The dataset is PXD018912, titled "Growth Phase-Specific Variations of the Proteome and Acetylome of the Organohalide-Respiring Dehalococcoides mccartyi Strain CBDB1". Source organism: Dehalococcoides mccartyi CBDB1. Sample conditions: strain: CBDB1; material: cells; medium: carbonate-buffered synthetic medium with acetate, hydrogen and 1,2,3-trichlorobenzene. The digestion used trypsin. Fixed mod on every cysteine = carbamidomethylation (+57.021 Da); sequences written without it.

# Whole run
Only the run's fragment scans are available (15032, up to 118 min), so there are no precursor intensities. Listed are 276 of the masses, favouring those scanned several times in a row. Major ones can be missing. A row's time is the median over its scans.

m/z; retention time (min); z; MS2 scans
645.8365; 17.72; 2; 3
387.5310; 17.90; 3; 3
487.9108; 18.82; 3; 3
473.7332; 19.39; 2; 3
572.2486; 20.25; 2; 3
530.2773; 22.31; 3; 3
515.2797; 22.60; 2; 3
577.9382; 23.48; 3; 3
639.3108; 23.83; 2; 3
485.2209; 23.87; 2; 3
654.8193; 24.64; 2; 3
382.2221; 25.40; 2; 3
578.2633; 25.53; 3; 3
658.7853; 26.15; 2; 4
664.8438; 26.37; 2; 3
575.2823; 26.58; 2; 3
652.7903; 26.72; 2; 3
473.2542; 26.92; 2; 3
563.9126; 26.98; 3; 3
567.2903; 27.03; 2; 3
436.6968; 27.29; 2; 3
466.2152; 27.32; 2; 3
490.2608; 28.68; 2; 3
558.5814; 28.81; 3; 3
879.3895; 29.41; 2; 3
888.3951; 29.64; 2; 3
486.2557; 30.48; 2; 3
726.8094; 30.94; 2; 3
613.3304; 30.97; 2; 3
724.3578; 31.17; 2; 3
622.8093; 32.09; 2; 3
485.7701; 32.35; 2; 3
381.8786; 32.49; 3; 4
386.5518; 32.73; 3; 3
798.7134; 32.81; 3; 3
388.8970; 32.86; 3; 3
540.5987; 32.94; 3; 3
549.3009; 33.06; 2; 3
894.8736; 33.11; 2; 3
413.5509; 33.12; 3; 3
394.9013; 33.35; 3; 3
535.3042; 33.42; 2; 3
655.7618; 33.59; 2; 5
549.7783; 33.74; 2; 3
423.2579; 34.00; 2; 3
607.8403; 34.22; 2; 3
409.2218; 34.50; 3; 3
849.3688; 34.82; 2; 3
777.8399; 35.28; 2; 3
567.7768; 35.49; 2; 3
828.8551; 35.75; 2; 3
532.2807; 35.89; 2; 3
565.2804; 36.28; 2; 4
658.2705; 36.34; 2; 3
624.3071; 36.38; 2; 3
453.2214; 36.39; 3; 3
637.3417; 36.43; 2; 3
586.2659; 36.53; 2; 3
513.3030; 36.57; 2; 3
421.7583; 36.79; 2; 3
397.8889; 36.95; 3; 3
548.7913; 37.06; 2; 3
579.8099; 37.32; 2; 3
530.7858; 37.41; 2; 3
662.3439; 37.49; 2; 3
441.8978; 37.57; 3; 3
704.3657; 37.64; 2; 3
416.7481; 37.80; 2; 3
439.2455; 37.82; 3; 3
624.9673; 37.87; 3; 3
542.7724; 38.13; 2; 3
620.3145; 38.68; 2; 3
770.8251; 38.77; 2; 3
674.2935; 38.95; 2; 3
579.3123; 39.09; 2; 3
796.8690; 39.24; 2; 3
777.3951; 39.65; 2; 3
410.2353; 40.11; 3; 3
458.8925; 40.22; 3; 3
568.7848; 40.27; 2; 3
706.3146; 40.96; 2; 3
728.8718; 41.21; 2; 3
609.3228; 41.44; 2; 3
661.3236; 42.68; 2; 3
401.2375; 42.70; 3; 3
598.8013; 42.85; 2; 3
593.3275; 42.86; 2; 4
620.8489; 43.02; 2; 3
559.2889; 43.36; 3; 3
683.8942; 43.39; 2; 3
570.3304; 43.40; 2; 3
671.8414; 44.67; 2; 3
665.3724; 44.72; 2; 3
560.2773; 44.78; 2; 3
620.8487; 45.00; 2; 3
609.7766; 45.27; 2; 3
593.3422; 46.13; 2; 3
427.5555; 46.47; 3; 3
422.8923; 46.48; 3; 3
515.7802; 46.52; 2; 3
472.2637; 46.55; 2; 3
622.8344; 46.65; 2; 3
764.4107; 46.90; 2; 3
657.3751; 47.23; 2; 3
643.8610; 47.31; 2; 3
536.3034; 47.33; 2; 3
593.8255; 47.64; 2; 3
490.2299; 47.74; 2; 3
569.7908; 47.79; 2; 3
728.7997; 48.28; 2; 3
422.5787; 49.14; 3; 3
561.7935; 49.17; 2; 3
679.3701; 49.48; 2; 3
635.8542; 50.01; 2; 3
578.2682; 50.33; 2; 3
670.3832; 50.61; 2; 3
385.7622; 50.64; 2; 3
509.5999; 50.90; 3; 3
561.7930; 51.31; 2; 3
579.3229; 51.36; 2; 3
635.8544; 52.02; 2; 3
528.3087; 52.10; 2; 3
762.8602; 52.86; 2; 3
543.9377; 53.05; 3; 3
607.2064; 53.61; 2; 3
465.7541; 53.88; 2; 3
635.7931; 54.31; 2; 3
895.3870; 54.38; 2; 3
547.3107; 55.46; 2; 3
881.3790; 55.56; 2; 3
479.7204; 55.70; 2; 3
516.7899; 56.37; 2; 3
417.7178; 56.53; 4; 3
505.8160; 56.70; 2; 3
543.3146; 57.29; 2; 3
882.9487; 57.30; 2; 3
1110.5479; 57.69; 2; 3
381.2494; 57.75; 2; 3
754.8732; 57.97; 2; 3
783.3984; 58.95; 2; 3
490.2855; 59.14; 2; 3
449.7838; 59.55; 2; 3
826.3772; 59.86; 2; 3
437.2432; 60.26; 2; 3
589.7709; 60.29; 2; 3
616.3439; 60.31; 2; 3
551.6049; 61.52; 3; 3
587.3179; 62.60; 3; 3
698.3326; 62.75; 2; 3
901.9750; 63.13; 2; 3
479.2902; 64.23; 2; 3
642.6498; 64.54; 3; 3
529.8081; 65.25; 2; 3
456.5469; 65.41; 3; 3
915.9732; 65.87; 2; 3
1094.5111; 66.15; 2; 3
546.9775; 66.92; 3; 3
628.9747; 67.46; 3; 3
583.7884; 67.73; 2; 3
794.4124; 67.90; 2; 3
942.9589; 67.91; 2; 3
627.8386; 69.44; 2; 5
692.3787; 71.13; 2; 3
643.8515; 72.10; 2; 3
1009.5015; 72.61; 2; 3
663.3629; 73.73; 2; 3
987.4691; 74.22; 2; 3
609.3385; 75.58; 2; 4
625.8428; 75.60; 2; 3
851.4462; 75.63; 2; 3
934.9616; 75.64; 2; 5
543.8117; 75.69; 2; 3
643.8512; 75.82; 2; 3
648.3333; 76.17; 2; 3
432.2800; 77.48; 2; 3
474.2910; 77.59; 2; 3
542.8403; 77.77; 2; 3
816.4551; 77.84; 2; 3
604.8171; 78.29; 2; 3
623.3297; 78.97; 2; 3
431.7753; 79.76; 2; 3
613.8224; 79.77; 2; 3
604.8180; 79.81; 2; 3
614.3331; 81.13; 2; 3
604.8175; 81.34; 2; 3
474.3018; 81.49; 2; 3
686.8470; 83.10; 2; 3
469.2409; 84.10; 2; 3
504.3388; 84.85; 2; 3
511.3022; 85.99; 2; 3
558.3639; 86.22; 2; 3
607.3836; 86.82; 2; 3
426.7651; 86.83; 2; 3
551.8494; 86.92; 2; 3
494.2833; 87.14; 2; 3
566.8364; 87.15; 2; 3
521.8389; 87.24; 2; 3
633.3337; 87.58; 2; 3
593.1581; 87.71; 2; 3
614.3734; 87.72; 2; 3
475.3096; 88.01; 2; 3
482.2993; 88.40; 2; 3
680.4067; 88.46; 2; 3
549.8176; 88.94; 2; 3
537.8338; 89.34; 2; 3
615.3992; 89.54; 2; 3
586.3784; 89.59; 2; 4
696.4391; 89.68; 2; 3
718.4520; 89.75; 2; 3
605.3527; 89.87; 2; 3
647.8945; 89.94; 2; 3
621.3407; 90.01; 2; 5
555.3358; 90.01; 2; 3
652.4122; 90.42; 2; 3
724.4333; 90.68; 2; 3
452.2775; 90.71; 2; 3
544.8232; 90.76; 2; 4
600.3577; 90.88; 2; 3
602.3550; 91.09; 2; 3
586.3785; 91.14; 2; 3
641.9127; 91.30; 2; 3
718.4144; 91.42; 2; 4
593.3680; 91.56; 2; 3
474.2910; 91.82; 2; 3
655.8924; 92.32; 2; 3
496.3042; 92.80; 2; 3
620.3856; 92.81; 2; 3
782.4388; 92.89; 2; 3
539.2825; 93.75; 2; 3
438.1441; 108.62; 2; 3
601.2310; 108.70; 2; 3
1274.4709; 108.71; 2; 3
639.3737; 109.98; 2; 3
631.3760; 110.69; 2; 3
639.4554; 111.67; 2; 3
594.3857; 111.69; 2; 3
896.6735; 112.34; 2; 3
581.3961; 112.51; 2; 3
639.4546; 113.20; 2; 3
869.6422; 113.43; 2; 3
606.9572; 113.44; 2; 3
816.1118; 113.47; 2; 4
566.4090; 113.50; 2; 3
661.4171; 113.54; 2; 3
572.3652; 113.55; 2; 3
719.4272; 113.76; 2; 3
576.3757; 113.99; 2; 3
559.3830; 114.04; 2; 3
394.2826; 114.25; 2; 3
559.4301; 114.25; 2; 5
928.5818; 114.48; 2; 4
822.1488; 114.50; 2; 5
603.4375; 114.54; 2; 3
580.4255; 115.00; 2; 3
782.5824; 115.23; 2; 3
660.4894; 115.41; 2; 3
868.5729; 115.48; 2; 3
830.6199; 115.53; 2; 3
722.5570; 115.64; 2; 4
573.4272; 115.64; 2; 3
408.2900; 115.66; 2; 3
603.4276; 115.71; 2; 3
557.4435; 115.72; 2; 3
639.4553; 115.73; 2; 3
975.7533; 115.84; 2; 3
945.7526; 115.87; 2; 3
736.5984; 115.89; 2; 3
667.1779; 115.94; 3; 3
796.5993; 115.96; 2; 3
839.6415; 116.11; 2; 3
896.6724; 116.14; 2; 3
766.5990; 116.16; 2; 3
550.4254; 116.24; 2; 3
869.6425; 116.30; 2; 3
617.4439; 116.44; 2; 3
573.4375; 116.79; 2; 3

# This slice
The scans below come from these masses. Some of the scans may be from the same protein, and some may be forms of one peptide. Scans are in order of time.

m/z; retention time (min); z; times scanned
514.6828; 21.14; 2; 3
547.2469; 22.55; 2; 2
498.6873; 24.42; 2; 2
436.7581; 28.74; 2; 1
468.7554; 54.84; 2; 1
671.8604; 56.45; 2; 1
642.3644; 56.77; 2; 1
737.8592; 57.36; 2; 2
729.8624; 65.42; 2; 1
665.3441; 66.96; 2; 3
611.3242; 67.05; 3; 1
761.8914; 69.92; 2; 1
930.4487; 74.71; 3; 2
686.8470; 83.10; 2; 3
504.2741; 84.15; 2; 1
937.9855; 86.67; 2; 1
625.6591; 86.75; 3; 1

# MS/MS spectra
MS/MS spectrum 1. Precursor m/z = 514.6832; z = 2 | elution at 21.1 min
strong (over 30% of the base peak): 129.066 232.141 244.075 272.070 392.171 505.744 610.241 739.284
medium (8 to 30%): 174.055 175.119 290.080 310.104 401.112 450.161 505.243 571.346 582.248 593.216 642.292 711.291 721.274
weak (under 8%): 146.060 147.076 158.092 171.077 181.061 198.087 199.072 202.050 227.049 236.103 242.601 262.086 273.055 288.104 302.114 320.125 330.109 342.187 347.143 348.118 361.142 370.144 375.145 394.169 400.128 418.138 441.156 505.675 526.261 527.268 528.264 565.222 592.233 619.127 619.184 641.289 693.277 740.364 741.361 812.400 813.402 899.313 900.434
Candidate peptides:
1. ECEW[Dioxidation]CGR, probability 90%
Source protein: Elongation factor Tu (tuf, Q3ZXX3)
Annotation: 739.28: y5, 392.17: y3, 610.24: y4, 272.07: b2-H2O, 232.14: y2, 721.27: y5-H2O, 450.16: y6 2+, 401.11: b3-H2O, 593.22: y4-NH3, 290.08: b2, 175.12: y1, 441.16: y6-H2O 2+, 619.18: b4-H2O, 375.15: y3-NH3, 899.31: y6, 262.09: a2, 330.11: int. EW[Dioxidation]-H2O, 348.12: int. EW[Dioxidation], 370.14: y5 2+, 158.09: y1-NH3, 505.68: precursor-H2O 2+, 320.13: int. EW[Dioxidation]-CO, 361.14: y5-H2O 2+, 592.23: y4-H2O

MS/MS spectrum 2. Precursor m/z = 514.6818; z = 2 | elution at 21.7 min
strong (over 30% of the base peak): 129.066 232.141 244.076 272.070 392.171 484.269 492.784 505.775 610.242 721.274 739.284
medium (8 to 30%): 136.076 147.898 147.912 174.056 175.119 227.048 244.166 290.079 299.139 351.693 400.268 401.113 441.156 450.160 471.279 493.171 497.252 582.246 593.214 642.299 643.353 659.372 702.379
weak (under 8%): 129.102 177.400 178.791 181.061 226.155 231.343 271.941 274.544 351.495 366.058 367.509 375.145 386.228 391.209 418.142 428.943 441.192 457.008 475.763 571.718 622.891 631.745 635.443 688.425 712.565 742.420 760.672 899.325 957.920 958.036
Same precursor as scan 1. Shared peaks include scan 1's b2, y1, y2, y3, y4, y5 and y6 2+.
Candidate peptides:
1. ECEW[Dioxidation]CGR, probability 90%
Source protein: Elongation factor Tu (tuf, Q3ZXX3)
Annotation: 739.28: y5, 392.17: y3, 610.24: y4, 272.07: b2-H2O, 232.14: y2, 721.27: y5-H2O, 450.16: y6 2+, 593.21: y4-NH3, 175.12: y1, 401.11: b3-H2O, 290.08: b2, 441.16: y6-H2O 2+, 375.15: y3-NH3

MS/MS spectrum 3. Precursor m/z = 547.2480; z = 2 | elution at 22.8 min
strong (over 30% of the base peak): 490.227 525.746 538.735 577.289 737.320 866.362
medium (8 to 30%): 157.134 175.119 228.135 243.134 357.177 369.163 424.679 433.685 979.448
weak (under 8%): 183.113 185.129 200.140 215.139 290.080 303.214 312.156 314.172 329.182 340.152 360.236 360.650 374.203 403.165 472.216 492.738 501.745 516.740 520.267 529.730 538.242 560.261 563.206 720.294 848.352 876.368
Candidate peptides:
1. [Carbamyl]-ALECGCGKR, probability 85%
Source protein: Elongation factor Tu (tuf, Q3ZXX3)
Annotation: 737.32: y6, 866.36: y7, 538.74: precursor-NH3 2+, 490.23: y8 2+, 577.29: y5, 433.69: y7 2+, 369.16: y6 2+, 228.14: b2, 424.68: y7-H2O 2+, 357.18: b3, 175.12: y1, 979.45: y8, 243.13: int. LE, 360.24: y3, 848.35: y7-H2O, 520.27: y4, 200.14: a2, 538.24: precursor-H2O 2+, 720.29: y6-NH3, 215.14: int. LE-CO, 403.17: int. LEC, 303.21: y2, 290.08: int. EC, 329.18: a3, 560.26: y5-NH3, 360.65: y6-NH3 2+

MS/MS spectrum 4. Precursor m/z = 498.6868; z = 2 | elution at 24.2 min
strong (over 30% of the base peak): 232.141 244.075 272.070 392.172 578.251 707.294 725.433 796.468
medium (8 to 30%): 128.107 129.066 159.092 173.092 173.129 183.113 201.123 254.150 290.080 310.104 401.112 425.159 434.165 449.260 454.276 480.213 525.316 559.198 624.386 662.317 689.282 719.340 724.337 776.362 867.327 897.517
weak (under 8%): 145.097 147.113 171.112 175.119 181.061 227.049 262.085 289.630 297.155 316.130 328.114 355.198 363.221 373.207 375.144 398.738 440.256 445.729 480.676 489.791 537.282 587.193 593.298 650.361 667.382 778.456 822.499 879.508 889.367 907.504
Compared with scan 2, this peptide measures about 31.99 Da lighter. The peaks in common include scan 2's b2, y1, y2 and y3. Moved by the same mass, divided by the ion's charge: scan 2's y4 to 578.25, y5 to 707.29, y6 2+ to 434.17.
Candidate peptides:
1. ECEWCGR, probability 99%
Source protein: Elongation factor Tu (tuf, Q3ZXX3)
Annotation: 578.25: y4, 707.29: y5, 392.17: y3, 232.14: y2, 272.07: b2-H2O, 159.09: imm(W), 689.28: y5-H2O, 401.11: b3-H2O, 434.17: y6 2+, 290.08: b2, 425.16: y6-H2O 2+, 867.33: y6, 587.19: b4-H2O, 375.14: y3-NH3, 175.12: y1, 289.63: y4 2+, 262.09: a2, 316.13: int. EW
Further peaks fit a co-eluting peptide: VTATVAGHIK/2 at m/z 498.79, with 147.11: y1, 201.12: b2, 373.21: b4, 454.28: y4, 525.32: y5, 624.39: y6, 725.43: y7, 796.47: y8, 897.52: y9

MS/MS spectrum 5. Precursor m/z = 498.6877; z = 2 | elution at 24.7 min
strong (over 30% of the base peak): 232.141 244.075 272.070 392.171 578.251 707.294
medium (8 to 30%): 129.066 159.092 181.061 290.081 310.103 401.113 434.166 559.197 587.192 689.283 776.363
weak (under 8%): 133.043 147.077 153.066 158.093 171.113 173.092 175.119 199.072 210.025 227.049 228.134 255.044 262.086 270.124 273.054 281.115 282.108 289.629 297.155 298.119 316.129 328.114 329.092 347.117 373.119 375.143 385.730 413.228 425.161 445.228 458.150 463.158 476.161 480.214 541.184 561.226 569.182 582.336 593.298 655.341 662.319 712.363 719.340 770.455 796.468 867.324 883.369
The same precursor as scan 4. The peaks in common include scan 4's y1, y2, y3, y4, y4 2+, y5, y6 and y6 2+.
Candidate peptides:
1. ECEWCGR, probability 99%
Source protein: Elongation factor Tu (tuf, Q3ZXX3)
Annotation: 578.25: y4, 707.29: y5, 392.17: y3, 232.14: y2, 272.07: b2-H2O, 159.09: imm(W), 689.28: y5-H2O, 401.11: b3-H2O, 290.08: b2, 587.19: b4-H2O, 434.17: y6 2+, 262.09: a2, 867.32: y6, 375.14: y3-NH3, 175.12: y1, 298.12: int. EW-H2O, 425.16: y6-H2O 2+, 289.63: y4 2+, 281.12: y4-NH3 2+, 458.15: int. CEW-H2O, 316.13: int. EW, 561.23: y4-NH3, 133.04: imm(C(cam)), 347.12: int. WC, 476.16: int. CEW, 158.09: y1-NH3

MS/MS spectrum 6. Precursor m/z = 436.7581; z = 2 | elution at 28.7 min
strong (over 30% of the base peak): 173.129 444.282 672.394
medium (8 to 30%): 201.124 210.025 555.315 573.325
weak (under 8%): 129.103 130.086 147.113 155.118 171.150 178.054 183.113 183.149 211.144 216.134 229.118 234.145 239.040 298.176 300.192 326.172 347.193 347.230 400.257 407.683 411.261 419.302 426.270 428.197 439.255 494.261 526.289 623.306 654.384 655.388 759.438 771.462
Candidate peptides:
1. TVVEPLSK, probability 99%
Source protein: ACT domain protein (cbdbA985, A0A916KML6)
Annotation: 173.13: a2, 672.39: y6, 444.28: y4, 201.12: b2, 573.33: y5, 555.32: y5-H2O, 234.15: y2, 298.18: int. PLS, 229.12: int. VE, 771.46: y7, 211.14: int. PL, 426.27: y4-H2O, 526.29: b5, 216.13: y2-H2O, 129.10: y1-H2O, 183.15: int. PL-CO, 439.26: int. VEPL, 326.17: int. VEP, 147.11: y1, 183.11: b2-H2O, 300.19: b3, 347.23: y3, 130.09: y1-NH3, 654.38: y6-H2O

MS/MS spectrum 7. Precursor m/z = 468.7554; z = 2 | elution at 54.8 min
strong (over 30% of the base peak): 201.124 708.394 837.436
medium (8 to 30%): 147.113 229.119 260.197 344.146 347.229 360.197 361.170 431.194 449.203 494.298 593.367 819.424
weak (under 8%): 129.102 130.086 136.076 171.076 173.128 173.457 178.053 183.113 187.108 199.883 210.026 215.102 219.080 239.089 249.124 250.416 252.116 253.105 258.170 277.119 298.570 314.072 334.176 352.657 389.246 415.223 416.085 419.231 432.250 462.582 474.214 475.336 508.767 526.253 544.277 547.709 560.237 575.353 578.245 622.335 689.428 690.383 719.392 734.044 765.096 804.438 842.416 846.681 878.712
Candidate peptides:
1. VEDVFSIK, probability 99%
Source protein: Elongation factor Tu (tuf, Q3ZXX3)
Annotation: 708.39: y6, 201.12: a2, 837.44: y7, 229.12: b2, 494.30: y4, 593.37: y5, 344.15: b3, 347.23: y3, 260.20: y2, 819.42: y7-H2O, 449.20: int. DVFS, 147.11: y1, 129.10: y1-H2O, 130.09: y1-NH3, 187.11: int. DV-CO, 334.18: int. VFS, 575.35: y5-H2O, 690.38: y6-H2O, 215.10: int. DV

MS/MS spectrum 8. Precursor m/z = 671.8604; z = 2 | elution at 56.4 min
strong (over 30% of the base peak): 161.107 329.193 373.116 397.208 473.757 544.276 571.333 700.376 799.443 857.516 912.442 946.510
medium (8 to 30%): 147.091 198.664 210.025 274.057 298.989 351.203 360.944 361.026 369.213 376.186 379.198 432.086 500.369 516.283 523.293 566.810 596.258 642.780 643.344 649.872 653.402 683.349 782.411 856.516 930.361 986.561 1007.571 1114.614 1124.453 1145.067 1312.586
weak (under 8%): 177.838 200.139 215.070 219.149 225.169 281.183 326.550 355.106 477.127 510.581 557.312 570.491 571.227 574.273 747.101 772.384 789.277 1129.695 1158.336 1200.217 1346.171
Candidate peptides:
1. [Gln->pyro-Glu]-QVSVFVENKPGR, probability 99%
Source protein: ACT domain protein (cbdbA985, A0A916KML6)
Annotation: 946.51: y8, 700.38: y6, 329.19: y3, 799.44: y7, 397.21: b4, 544.28: b5, 571.33: y5, 473.76: y8 2+, 369.21: a4, 379.20: b4-H2O, 643.34: b6, 566.81: y10 2+, 523.29: y9 2+, 782.41: y7-NH3, 683.35: y6-NH3, 516.28: a5, 376.19: int. FVE, 772.38: b7

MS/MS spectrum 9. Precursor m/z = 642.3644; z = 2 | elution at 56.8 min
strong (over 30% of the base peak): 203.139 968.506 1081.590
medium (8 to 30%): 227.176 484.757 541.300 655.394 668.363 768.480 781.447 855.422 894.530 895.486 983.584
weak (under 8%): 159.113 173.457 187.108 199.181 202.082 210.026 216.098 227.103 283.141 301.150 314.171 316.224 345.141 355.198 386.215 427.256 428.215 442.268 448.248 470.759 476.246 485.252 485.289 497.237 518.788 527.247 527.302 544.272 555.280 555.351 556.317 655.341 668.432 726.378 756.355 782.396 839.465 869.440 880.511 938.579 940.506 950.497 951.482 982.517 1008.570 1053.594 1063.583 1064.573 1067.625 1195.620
Candidate peptides:
1. VSNPEKAEIILA, probability 99%
Source protein: ACT domain protein (cbdbA985, A0A916KML6)
Annotation: 968.51: b9, 1081.59: b10, 203.14: y2, 855.42: b8, 484.76: b9 2+, 668.36: int. PEKAEI, 227.18: int. II, 983.58: y9, 541.30: b10 2+, 199.18: int. II-CO, 726.38: b7, 1063.58: b10-H2O, 428.22: b8 2+, 1053.59: a10, 1064.57: b10-NH3, 283.14: b3-H2O, 527.25: b5, 940.51: a9, 187.11: b2, 355.20: int. PEK, 301.15: b3, 316.22: y3, 950.50: b9-H2O, 951.48: b9-NH3, 655.34: b6, 427.26: int. AEII, 314.17: int. AEI, 555.28: int. PEKAE, 442.27: int. KAEI, 159.11: a2, 202.08: int. SN, 227.10: int. PE, 476.25: b9-NH3 2+
Further peaks fit a co-eluting peptide: SQEGLIVAVGPGR/2 at m/z 641.86, with 216.10: b2, 345.14: b3, 386.22: y4, 556.32: y6, 655.39: y7, 938.58: y10, 1067.63: y11

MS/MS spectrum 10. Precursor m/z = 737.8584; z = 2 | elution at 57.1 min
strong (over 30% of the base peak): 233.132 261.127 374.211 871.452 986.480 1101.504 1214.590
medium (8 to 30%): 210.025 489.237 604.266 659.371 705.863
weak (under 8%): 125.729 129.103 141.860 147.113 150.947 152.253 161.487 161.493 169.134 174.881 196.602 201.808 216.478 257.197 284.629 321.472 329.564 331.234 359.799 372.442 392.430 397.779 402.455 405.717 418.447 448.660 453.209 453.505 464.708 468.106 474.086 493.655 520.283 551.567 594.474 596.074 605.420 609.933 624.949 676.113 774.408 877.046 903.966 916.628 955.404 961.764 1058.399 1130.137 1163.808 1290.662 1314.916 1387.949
Candidate peptides:
1. M[Oxidation]ILDDPDAGAEALK, probability 99%
Source protein: ACT domain protein (cbdbA985, A0A916KML6)
Annotation: 233.13: a2, 871.45: y9, 1214.59: y12, 1101.50: y11, 261.13: b2, 374.21: b3, 986.48: y10, 705.86: precursor-CH4SO 2+, 604.27: b5, 659.37: y7, 489.24: b4, 331.23: y3, 147.11: y1, 129.10: y1-H2O

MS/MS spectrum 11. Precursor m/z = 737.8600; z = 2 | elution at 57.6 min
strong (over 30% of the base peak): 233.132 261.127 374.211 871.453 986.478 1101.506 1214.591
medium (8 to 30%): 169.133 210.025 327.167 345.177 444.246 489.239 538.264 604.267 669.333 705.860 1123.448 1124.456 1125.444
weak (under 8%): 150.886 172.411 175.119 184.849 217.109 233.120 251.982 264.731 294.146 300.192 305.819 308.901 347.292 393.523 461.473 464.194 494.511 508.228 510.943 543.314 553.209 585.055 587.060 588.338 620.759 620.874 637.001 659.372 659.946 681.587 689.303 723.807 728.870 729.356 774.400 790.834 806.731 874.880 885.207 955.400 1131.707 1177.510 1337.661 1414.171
The same precursor as scan 10. Recurring here: scan 10's b3, b4, b5, y7, y9, y10, y11 and y12.
Candidate peptides:
1. M[Oxidation]ILDDPDAGAEALK, probability 99%
Source protein: ACT domain protein (cbdbA985, A0A916KML6)
Annotation: 233.13: a2, 1214.59: y12, 871.45: y9, 1101.51: y11, 374.21: b3, 261.13: b2, 986.48: y10, 604.27: b5, 489.24: b4, 705.86: precursor-CH4SO 2+, 774.40: y8, 659.37: y7, 588.34: y6

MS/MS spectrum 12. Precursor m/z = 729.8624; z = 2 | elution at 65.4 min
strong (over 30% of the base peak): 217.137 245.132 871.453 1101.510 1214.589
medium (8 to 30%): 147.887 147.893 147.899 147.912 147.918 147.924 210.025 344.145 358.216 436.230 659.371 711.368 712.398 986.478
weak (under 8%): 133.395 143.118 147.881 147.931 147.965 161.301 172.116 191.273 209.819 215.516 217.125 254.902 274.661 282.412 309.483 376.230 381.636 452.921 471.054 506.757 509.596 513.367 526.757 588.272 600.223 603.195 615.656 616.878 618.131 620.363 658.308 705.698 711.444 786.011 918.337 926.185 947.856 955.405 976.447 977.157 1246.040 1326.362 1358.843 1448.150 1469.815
Relative to scan 10, this peptide measures about 15.99 Da lighter. Shared peaks include scan 10's y7, y9, y10, y11 and y12. Shifted by that mass: scan 10's b2 to 245.13, b3 to 358.22, b5 to 588.27.
Candidate peptides:
1. MILDDPDAGAEALK, probability 90%
Source protein: ACT domain protein (cbdbA985, A0A916KML6)
Annotation: 217.14: a2, 1214.59: y12, 871.45: y9, 1101.51: y11, 245.13: b2, 986.48: y10, 659.37: y7, 344.15: int. LDD, 436.23: y9 2+, 358.22: b3, 588.27: b5

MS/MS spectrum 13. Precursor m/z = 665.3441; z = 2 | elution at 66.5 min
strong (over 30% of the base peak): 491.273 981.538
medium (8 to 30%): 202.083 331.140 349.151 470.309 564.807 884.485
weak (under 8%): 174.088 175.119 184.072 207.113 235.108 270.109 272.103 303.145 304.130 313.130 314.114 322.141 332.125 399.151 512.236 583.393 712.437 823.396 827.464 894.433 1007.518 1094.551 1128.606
Candidate peptides:
1. NSFPGDEIPVVR, probability 99%
Source protein: Elongation factor Tu (tuf, Q3ZXX3)
Annotation: 981.54: y9, 491.27: y9 2+, 349.15: b3, 564.81: y10 2+, 331.14: b3-H2O, 470.31: y4, 884.49: y8, 202.08: b2, 712.44: y6, 583.39: y5, 207.11: int. SF-CO, 174.09: a2, 1128.61: y10, 332.13: b3-NH3, 827.46: y7, 512.24: int. PGDEI, 399.15: int. PGDE, 175.12: y1, 270.11: int. PGD, 184.07: b2-H2O, 235.11: int. SF

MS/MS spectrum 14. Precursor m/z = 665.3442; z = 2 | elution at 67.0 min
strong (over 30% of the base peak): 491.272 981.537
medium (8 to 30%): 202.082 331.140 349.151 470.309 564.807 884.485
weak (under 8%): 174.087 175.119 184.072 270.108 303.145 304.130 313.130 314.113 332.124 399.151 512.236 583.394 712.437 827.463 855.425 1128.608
Same precursor as scan 13. Shared peaks include that scan's y5, y6, y7, y8, y9, y9 2+, y10 and y10 2+.
Candidate peptides:
1. NSFPGDEIPVVR, probability 99%
Source protein: Elongation factor Tu (tuf, Q3ZXX3)
Annotation: 981.54: y9, 491.27: y9 2+, 349.15: b3, 331.14: b3-H2O, 564.81: y10 2+, 470.31: y4, 884.49: y8, 202.08: b2, 712.44: y6, 583.39: y5, 174.09: a2, 332.12: b3-NH3, 1128.61: y10, 827.46: y7, 512.24: int. PGDEI, 399.15: int. PGDE, 270.11: int. PGD, 175.12: y1, 184.07: b2-H2O

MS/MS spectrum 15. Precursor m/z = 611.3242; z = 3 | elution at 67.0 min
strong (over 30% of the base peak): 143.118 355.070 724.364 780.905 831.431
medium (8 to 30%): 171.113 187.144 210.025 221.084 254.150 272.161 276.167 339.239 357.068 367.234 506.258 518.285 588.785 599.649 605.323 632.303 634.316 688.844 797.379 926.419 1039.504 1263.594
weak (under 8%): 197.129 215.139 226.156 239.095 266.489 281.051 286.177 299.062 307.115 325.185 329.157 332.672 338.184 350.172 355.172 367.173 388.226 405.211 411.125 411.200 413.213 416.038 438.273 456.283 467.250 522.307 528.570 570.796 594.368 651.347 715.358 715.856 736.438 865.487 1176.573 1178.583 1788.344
Candidate peptides:
1. GLTIAISHIEYQTETR, probability 99%
Source protein: Elongation factor Tu (tuf, Q3ZXX3)
Annotation: 724.36: y12 2+, 831.43: y14 2+, 780.91: y13 2+, 143.12: a2, 632.30: y10 2+, 926.42: y7, 187.14: int. LT-CO, 272.16: b3, 797.38: y6, 688.84: y11 2+, 1039.50: y8, 605.32: precursor-H2O 3+, 588.79: y9 2+, 254.15: b3-H2O, 506.26: y4, 367.23: b4-H2O, 171.11: b2, 1263.59: y10, 276.17: y2, 634.32: y5, 215.14: int. LT, 715.86: y12-NH3 2+, 715.36: y12-H2O 2+, 438.27: b5-H2O, 388.23: b8-H2O 2+, 405.21: y3, 286.18: int. TIA, 456.28: b5, 1176.57: y9, 197.13: int. LT-H2O, 338.18: int. ISH

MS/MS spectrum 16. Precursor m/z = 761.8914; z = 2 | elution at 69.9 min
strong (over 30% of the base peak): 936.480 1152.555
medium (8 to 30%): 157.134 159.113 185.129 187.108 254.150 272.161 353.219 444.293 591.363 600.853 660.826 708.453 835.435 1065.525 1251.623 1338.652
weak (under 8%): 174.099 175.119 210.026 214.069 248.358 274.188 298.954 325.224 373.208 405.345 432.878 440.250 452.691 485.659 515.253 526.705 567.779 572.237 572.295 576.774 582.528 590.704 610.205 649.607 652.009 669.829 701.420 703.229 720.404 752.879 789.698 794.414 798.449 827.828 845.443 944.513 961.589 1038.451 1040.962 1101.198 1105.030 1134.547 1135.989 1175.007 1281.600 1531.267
Candidate peptides:
1. ALSVSETDEFGIVR, probability 99%
Source protein: ACT domain protein (cbdbA985, A0A916KML6)
Annotation: 1152.56: y10, 936.48: y8, 1338.65: y12, 254.15: b3-H2O, 157.13: a2, 1065.53: y9, 835.44: y7, 272.16: b3, 353.22: b4-H2O, 159.11: int. SV-CO, 1251.62: y11, 444.29: y4, 185.13: b2, 660.83: y12-H2O 2+, 591.36: y5, 187.11: int. SV, 1134.55: y10-H2O, 720.40: y6, 752.88: precursor-H2O 2+, 274.19: y2, 440.25: b5-H2O, 669.83: y12 2+, 175.12: y1, 567.78: y10-H2O 2+

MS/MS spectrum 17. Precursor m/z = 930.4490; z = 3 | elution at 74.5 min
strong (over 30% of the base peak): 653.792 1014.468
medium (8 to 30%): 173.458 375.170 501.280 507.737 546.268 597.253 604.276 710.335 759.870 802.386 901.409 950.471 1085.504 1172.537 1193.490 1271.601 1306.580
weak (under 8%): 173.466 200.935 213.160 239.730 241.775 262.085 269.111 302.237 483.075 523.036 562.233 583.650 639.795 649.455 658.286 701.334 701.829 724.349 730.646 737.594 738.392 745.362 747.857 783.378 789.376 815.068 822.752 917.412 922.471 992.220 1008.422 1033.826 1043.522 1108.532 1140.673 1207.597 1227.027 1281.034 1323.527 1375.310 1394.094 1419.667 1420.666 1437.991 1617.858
Candidate peptides:
1. NMITGAAQM[Dioxidation]DGAILVVSAPDGPM[Oxidation]PQTR, probability 25%
2. NM[Dioxidation]ITGAAQMDGAILVVSAPDGPM[Oxidation]PQTR, probability 15%
Source protein: Elongation factor Tu (tuf, Q3ZXX3), if the peptide is right
Annotation, taking the likeliest candidate: 1014.47: y9, 950.47: y9-CH4SO, 1193.49: b12, 1172.54: y11, 507.74: y9 2+, 802.39: y7, 1306.58: b13, 1085.50: y10, 501.28: y4, 1271.60: y12, 745.36: y6, 1420.67: b14 M+1, 1108.53: y11-CH4SO, 917.41: y8, 1419.67: b14, 738.39: y7-CH4SO

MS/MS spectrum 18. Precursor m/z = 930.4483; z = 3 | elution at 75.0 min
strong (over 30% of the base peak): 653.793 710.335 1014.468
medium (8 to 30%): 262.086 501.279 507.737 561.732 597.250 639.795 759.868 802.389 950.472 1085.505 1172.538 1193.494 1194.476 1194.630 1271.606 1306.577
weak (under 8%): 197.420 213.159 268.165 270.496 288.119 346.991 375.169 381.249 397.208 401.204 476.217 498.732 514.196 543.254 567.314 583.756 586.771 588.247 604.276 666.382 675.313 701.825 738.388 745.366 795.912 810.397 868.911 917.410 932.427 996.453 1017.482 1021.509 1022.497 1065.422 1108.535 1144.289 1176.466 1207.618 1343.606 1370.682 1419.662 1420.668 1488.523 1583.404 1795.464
Candidate peptides:
1. NMITGAAQM[Dioxidation]DGAILVVSAPDGPM[Oxidation]PQTR, probability 20%
2. NM[Dioxidation]ITGAAQMDGAILVVSAPDGPM[Oxidation]PQTR, probability 15%
Source protein: Elongation factor Tu (tuf, Q3ZXX3), if the peptide is right
Annotation, taking the likeliest candidate: 1014.47: y9, 1193.49: b12, 950.47: y9-CH4SO, 507.74: y9 2+, 1172.54: y11, 802.39: y7, 1085.51: y10, 1306.58: b13, 1271.61: y12, 501.28: y4, 1420.67: b14 M+1, 1108.54: y11-CH4SO, 543.25: y10 2+, 738.39: y7-CH4SO, 1021.51: y10-CH4SO, 1370.68: y13, 1419.66: b14, 917.41: y8, 745.37: y6, 498.73: y9-H2O 2+, 996.45: y9-H2O, 213.16: int. LV, 586.77: y11 2+, 514.20: int. PDGPM[Oxidation], 1176.47: b12-NH3

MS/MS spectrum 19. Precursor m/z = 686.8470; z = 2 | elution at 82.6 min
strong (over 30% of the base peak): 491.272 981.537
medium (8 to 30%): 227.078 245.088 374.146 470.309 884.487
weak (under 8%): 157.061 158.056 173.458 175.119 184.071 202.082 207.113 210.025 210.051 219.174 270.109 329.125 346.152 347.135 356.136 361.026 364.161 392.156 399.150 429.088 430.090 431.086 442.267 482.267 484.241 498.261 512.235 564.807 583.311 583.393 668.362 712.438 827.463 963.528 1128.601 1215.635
Against scan 14, the neutral mass is about 43.01 Da heavier. Recurring here: scan 14's y5, y6, y7, y8, y9, y9 2+, y10 and y10 2+. Shifted by that mass: scan 14's b2 to 245.09, b3 to 392.16.
Candidate peptides:
1. [Carbamyl]-NSFPGDEIPVVR, probability 85%
Source protein: Elongation factor Tu (tuf, Q3ZXX3)
Annotation: 981.54: y9, 491.27: y9 2+, 227.08: b2-H2O, 470.31: y4, 245.09: b2, 374.15: b3-H2O, 884.49: y8, 564.81: y10 2+, 512.24: int. PGDEI, 827.46: y7, 712.44: y6, 399.15: int. PGDE, 583.39: y5, 158.06: b1, 1215.64: y11, 175.12: y1, 392.16: b3, 1128.60: y10, 270.11: int. PGD, 364.16: a3, 482.27: y9-H2O 2+, 963.53: y9-H2O

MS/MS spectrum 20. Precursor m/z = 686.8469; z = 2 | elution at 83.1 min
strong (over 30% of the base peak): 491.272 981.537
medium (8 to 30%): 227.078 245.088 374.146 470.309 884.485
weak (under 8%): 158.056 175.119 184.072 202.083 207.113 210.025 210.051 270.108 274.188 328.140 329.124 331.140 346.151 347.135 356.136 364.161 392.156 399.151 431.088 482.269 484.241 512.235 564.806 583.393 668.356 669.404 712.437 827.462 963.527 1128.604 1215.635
Same precursor as scan 19. Recurring here: that scan's y6, y7, y8, y9, y9 2+, y10, y10 2+ and y11.
Candidate peptides:
1. [Carbamyl]-NSFPGDEIPVVR, probability 85%
Source protein: Elongation factor Tu (tuf, Q3ZXX3)
Annotation: 981.54: y9, 491.27: y9 2+, 227.08: b2-H2O, 245.09: b2, 470.31: y4, 374.15: b3-H2O, 884.49: y8, 564.81: y10 2+, 712.44: y6, 399.15: int. PGDE, 512.24: int. PGDEI, 583.39: y5, 827.46: y7, 175.12: y1, 158.06: b1, 1215.64: y11, 392.16: b3, 270.11: int. PGD, 364.16: a3, 1128.60: y10, 963.53: y9-H2O, 482.27: y9-H2O 2+, 274.19: y2

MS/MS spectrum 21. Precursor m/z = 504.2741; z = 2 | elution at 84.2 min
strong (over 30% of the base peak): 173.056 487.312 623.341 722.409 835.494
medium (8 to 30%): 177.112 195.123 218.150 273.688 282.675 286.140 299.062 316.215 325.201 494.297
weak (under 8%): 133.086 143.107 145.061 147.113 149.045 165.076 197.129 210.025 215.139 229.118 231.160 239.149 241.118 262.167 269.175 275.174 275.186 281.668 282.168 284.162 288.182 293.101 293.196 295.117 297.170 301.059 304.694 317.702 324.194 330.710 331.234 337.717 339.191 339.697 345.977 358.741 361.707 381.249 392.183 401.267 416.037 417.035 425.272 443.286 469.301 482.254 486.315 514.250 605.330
Candidate peptides: no reliable match

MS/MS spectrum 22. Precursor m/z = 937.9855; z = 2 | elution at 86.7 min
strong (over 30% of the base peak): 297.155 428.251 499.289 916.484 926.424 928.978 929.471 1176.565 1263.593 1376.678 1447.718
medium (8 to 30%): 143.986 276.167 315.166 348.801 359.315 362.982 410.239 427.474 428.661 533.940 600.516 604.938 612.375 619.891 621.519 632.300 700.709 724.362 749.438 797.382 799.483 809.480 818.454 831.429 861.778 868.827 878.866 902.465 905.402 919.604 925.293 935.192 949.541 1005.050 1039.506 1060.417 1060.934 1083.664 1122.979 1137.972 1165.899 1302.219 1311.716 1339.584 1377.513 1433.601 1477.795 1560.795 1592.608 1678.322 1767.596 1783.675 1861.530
Compared with scan 15, this peptide measures about 43.01 Da heavier. Recurring here: that scan's y6, y7, y8, y9, y10, y10 2+, y12 2+ and y14 2+. Shifted by that mass: scan 15's b3 to 315.17, b5 to 499.29.
Candidate peptides:
1. [Carbamyl]-GLTIAISHIEYQTETR, probability 85%
Source protein: Elongation factor Tu (tuf, Q3ZXX3)
Annotation: 1263.59: y10, 499.29: b5, 929.47: precursor-NH3 2+, 1176.57: y9, 428.25: b4, 1447.72: y12, 926.42: y7, 1376.68: y11, 297.16: b3-H2O, 928.98: precursor-H2O 2+, 1039.51: y8, 410.24: b4-H2O, 315.17: b3, 612.38: b6, 797.38: y6, 831.43: y14 2+, 276.17: y2, 724.36: y12 2+, 818.45: b8-H2O, 632.30: y10 2+, 949.54: b9, 1560.80: y13

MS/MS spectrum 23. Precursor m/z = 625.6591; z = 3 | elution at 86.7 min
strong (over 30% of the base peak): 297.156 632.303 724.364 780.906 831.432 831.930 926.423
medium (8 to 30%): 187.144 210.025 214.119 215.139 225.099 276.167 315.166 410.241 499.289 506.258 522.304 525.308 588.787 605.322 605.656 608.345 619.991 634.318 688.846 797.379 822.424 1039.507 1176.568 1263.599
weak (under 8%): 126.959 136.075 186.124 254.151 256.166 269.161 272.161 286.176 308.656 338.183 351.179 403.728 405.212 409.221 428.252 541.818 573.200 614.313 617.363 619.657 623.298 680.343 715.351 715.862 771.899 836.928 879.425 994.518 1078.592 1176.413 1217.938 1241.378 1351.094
The same neutral mass as scan 22, in a different charge state and at about the same time. Recurring here: scan 22's y6, y7, y8, y9, y10, y10 2+, y12 2+ and y14 2+.
Candidate peptides:
1. [Carbamyl]-GLTIAISHIEYQTETR, probability 75%
Source protein: Elongation factor Tu (tuf, Q3ZXX3), if the peptide is right
Annotation: 724.36: y12 2+, 780.91: y13 2+, 831.93: y14 2+ M+1, 297.16: b3-H2O, 926.42: y7, 831.43: y14 2+, 632.30: y10 2+, 688.85: y11 2+, 315.17: b3, 410.24: b4-H2O, 588.79: y9 2+, 214.12: b2, 797.38: y6, 1039.51: y8, 276.17: y2, 187.14: int. LT-CO, 1263.60: y10, 619.99: precursor-H2O 3+ M+1, 634.32: y5, 225.10: int. SH, 499.29: b5, 506.26: y4, 822.42: y14-H2O 2+, 1176.57: y9, 215.14: int. LT, 619.66: precursor-H2O 3+, 136.08: imm(Y), 428.25: b4, 1078.59: b10, 338.18: int. ISH, 186.12: a2, 623.30: y10-H2O 2+, 254.15: int. AIS-H2O, 405.21: y3, 286.18: int. TIA, 272.16: int. AIS, 409.22: int. AISH, 308.66: y5-H2O 2+, 771.90: y13-H2O 2+

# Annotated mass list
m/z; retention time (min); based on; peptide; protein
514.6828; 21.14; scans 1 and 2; ECEW[Dioxidation]CGR; tuf
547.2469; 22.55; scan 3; [Carbamyl]-ALECGCGKR; tuf
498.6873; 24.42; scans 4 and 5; ECEWCGR; tuf
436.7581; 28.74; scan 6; TVVEPLSK; cbdbA985
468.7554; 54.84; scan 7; VEDVFSIK; tuf
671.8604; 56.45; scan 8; [Gln->pyro-Glu]-QVSVFVENKPGR; cbdbA985
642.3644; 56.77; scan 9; VSNPEKAEIILA; cbdbA985
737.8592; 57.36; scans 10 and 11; M[Oxidation]ILDDPDAGAEALK; cbdbA985
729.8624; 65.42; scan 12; MILDDPDAGAEALK; cbdbA985
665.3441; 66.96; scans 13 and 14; NSFPGDEIPVVR; tuf
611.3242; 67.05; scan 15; GLTIAISHIEYQTETR; tuf
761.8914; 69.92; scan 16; ALSVSETDEFGIVR; cbdbA985
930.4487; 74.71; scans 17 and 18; NMITGAAQM[Dioxidation]DGAILVVSAPDGPM[Oxidation]PQTR (only a guess); tuf, if the peptide is right
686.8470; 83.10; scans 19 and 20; [Carbamyl]-NSFPGDEIPVVR; tuf
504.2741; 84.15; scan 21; no label; -
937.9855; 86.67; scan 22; [Carbamyl]-GLTIAISHIEYQTETR; tuf
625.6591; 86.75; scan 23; [Carbamyl]-GLTIAISHIEYQTETR (uncertain); tuf, if the peptide is right

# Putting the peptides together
- Scans 1, 2, 3, 4, 5, 7, 13, 14, 15, 19, 20 and 22: 5 peptides of Elongation factor Tu (tuf, Q3ZXX3). These scans cover residues 60-75, 161-172, 178-193 and 220-227 of its 400 residues. Scans 17, 18 and 23 may belong here too.
- Scans 6, 8, 9, 10, 11, 12 and 16: 5 peptides of ACT domain protein (cbdbA985, A0A916KML6). These scans cover residues 5-16, 33-60, 86-93 and 118-129 of its 129 residues.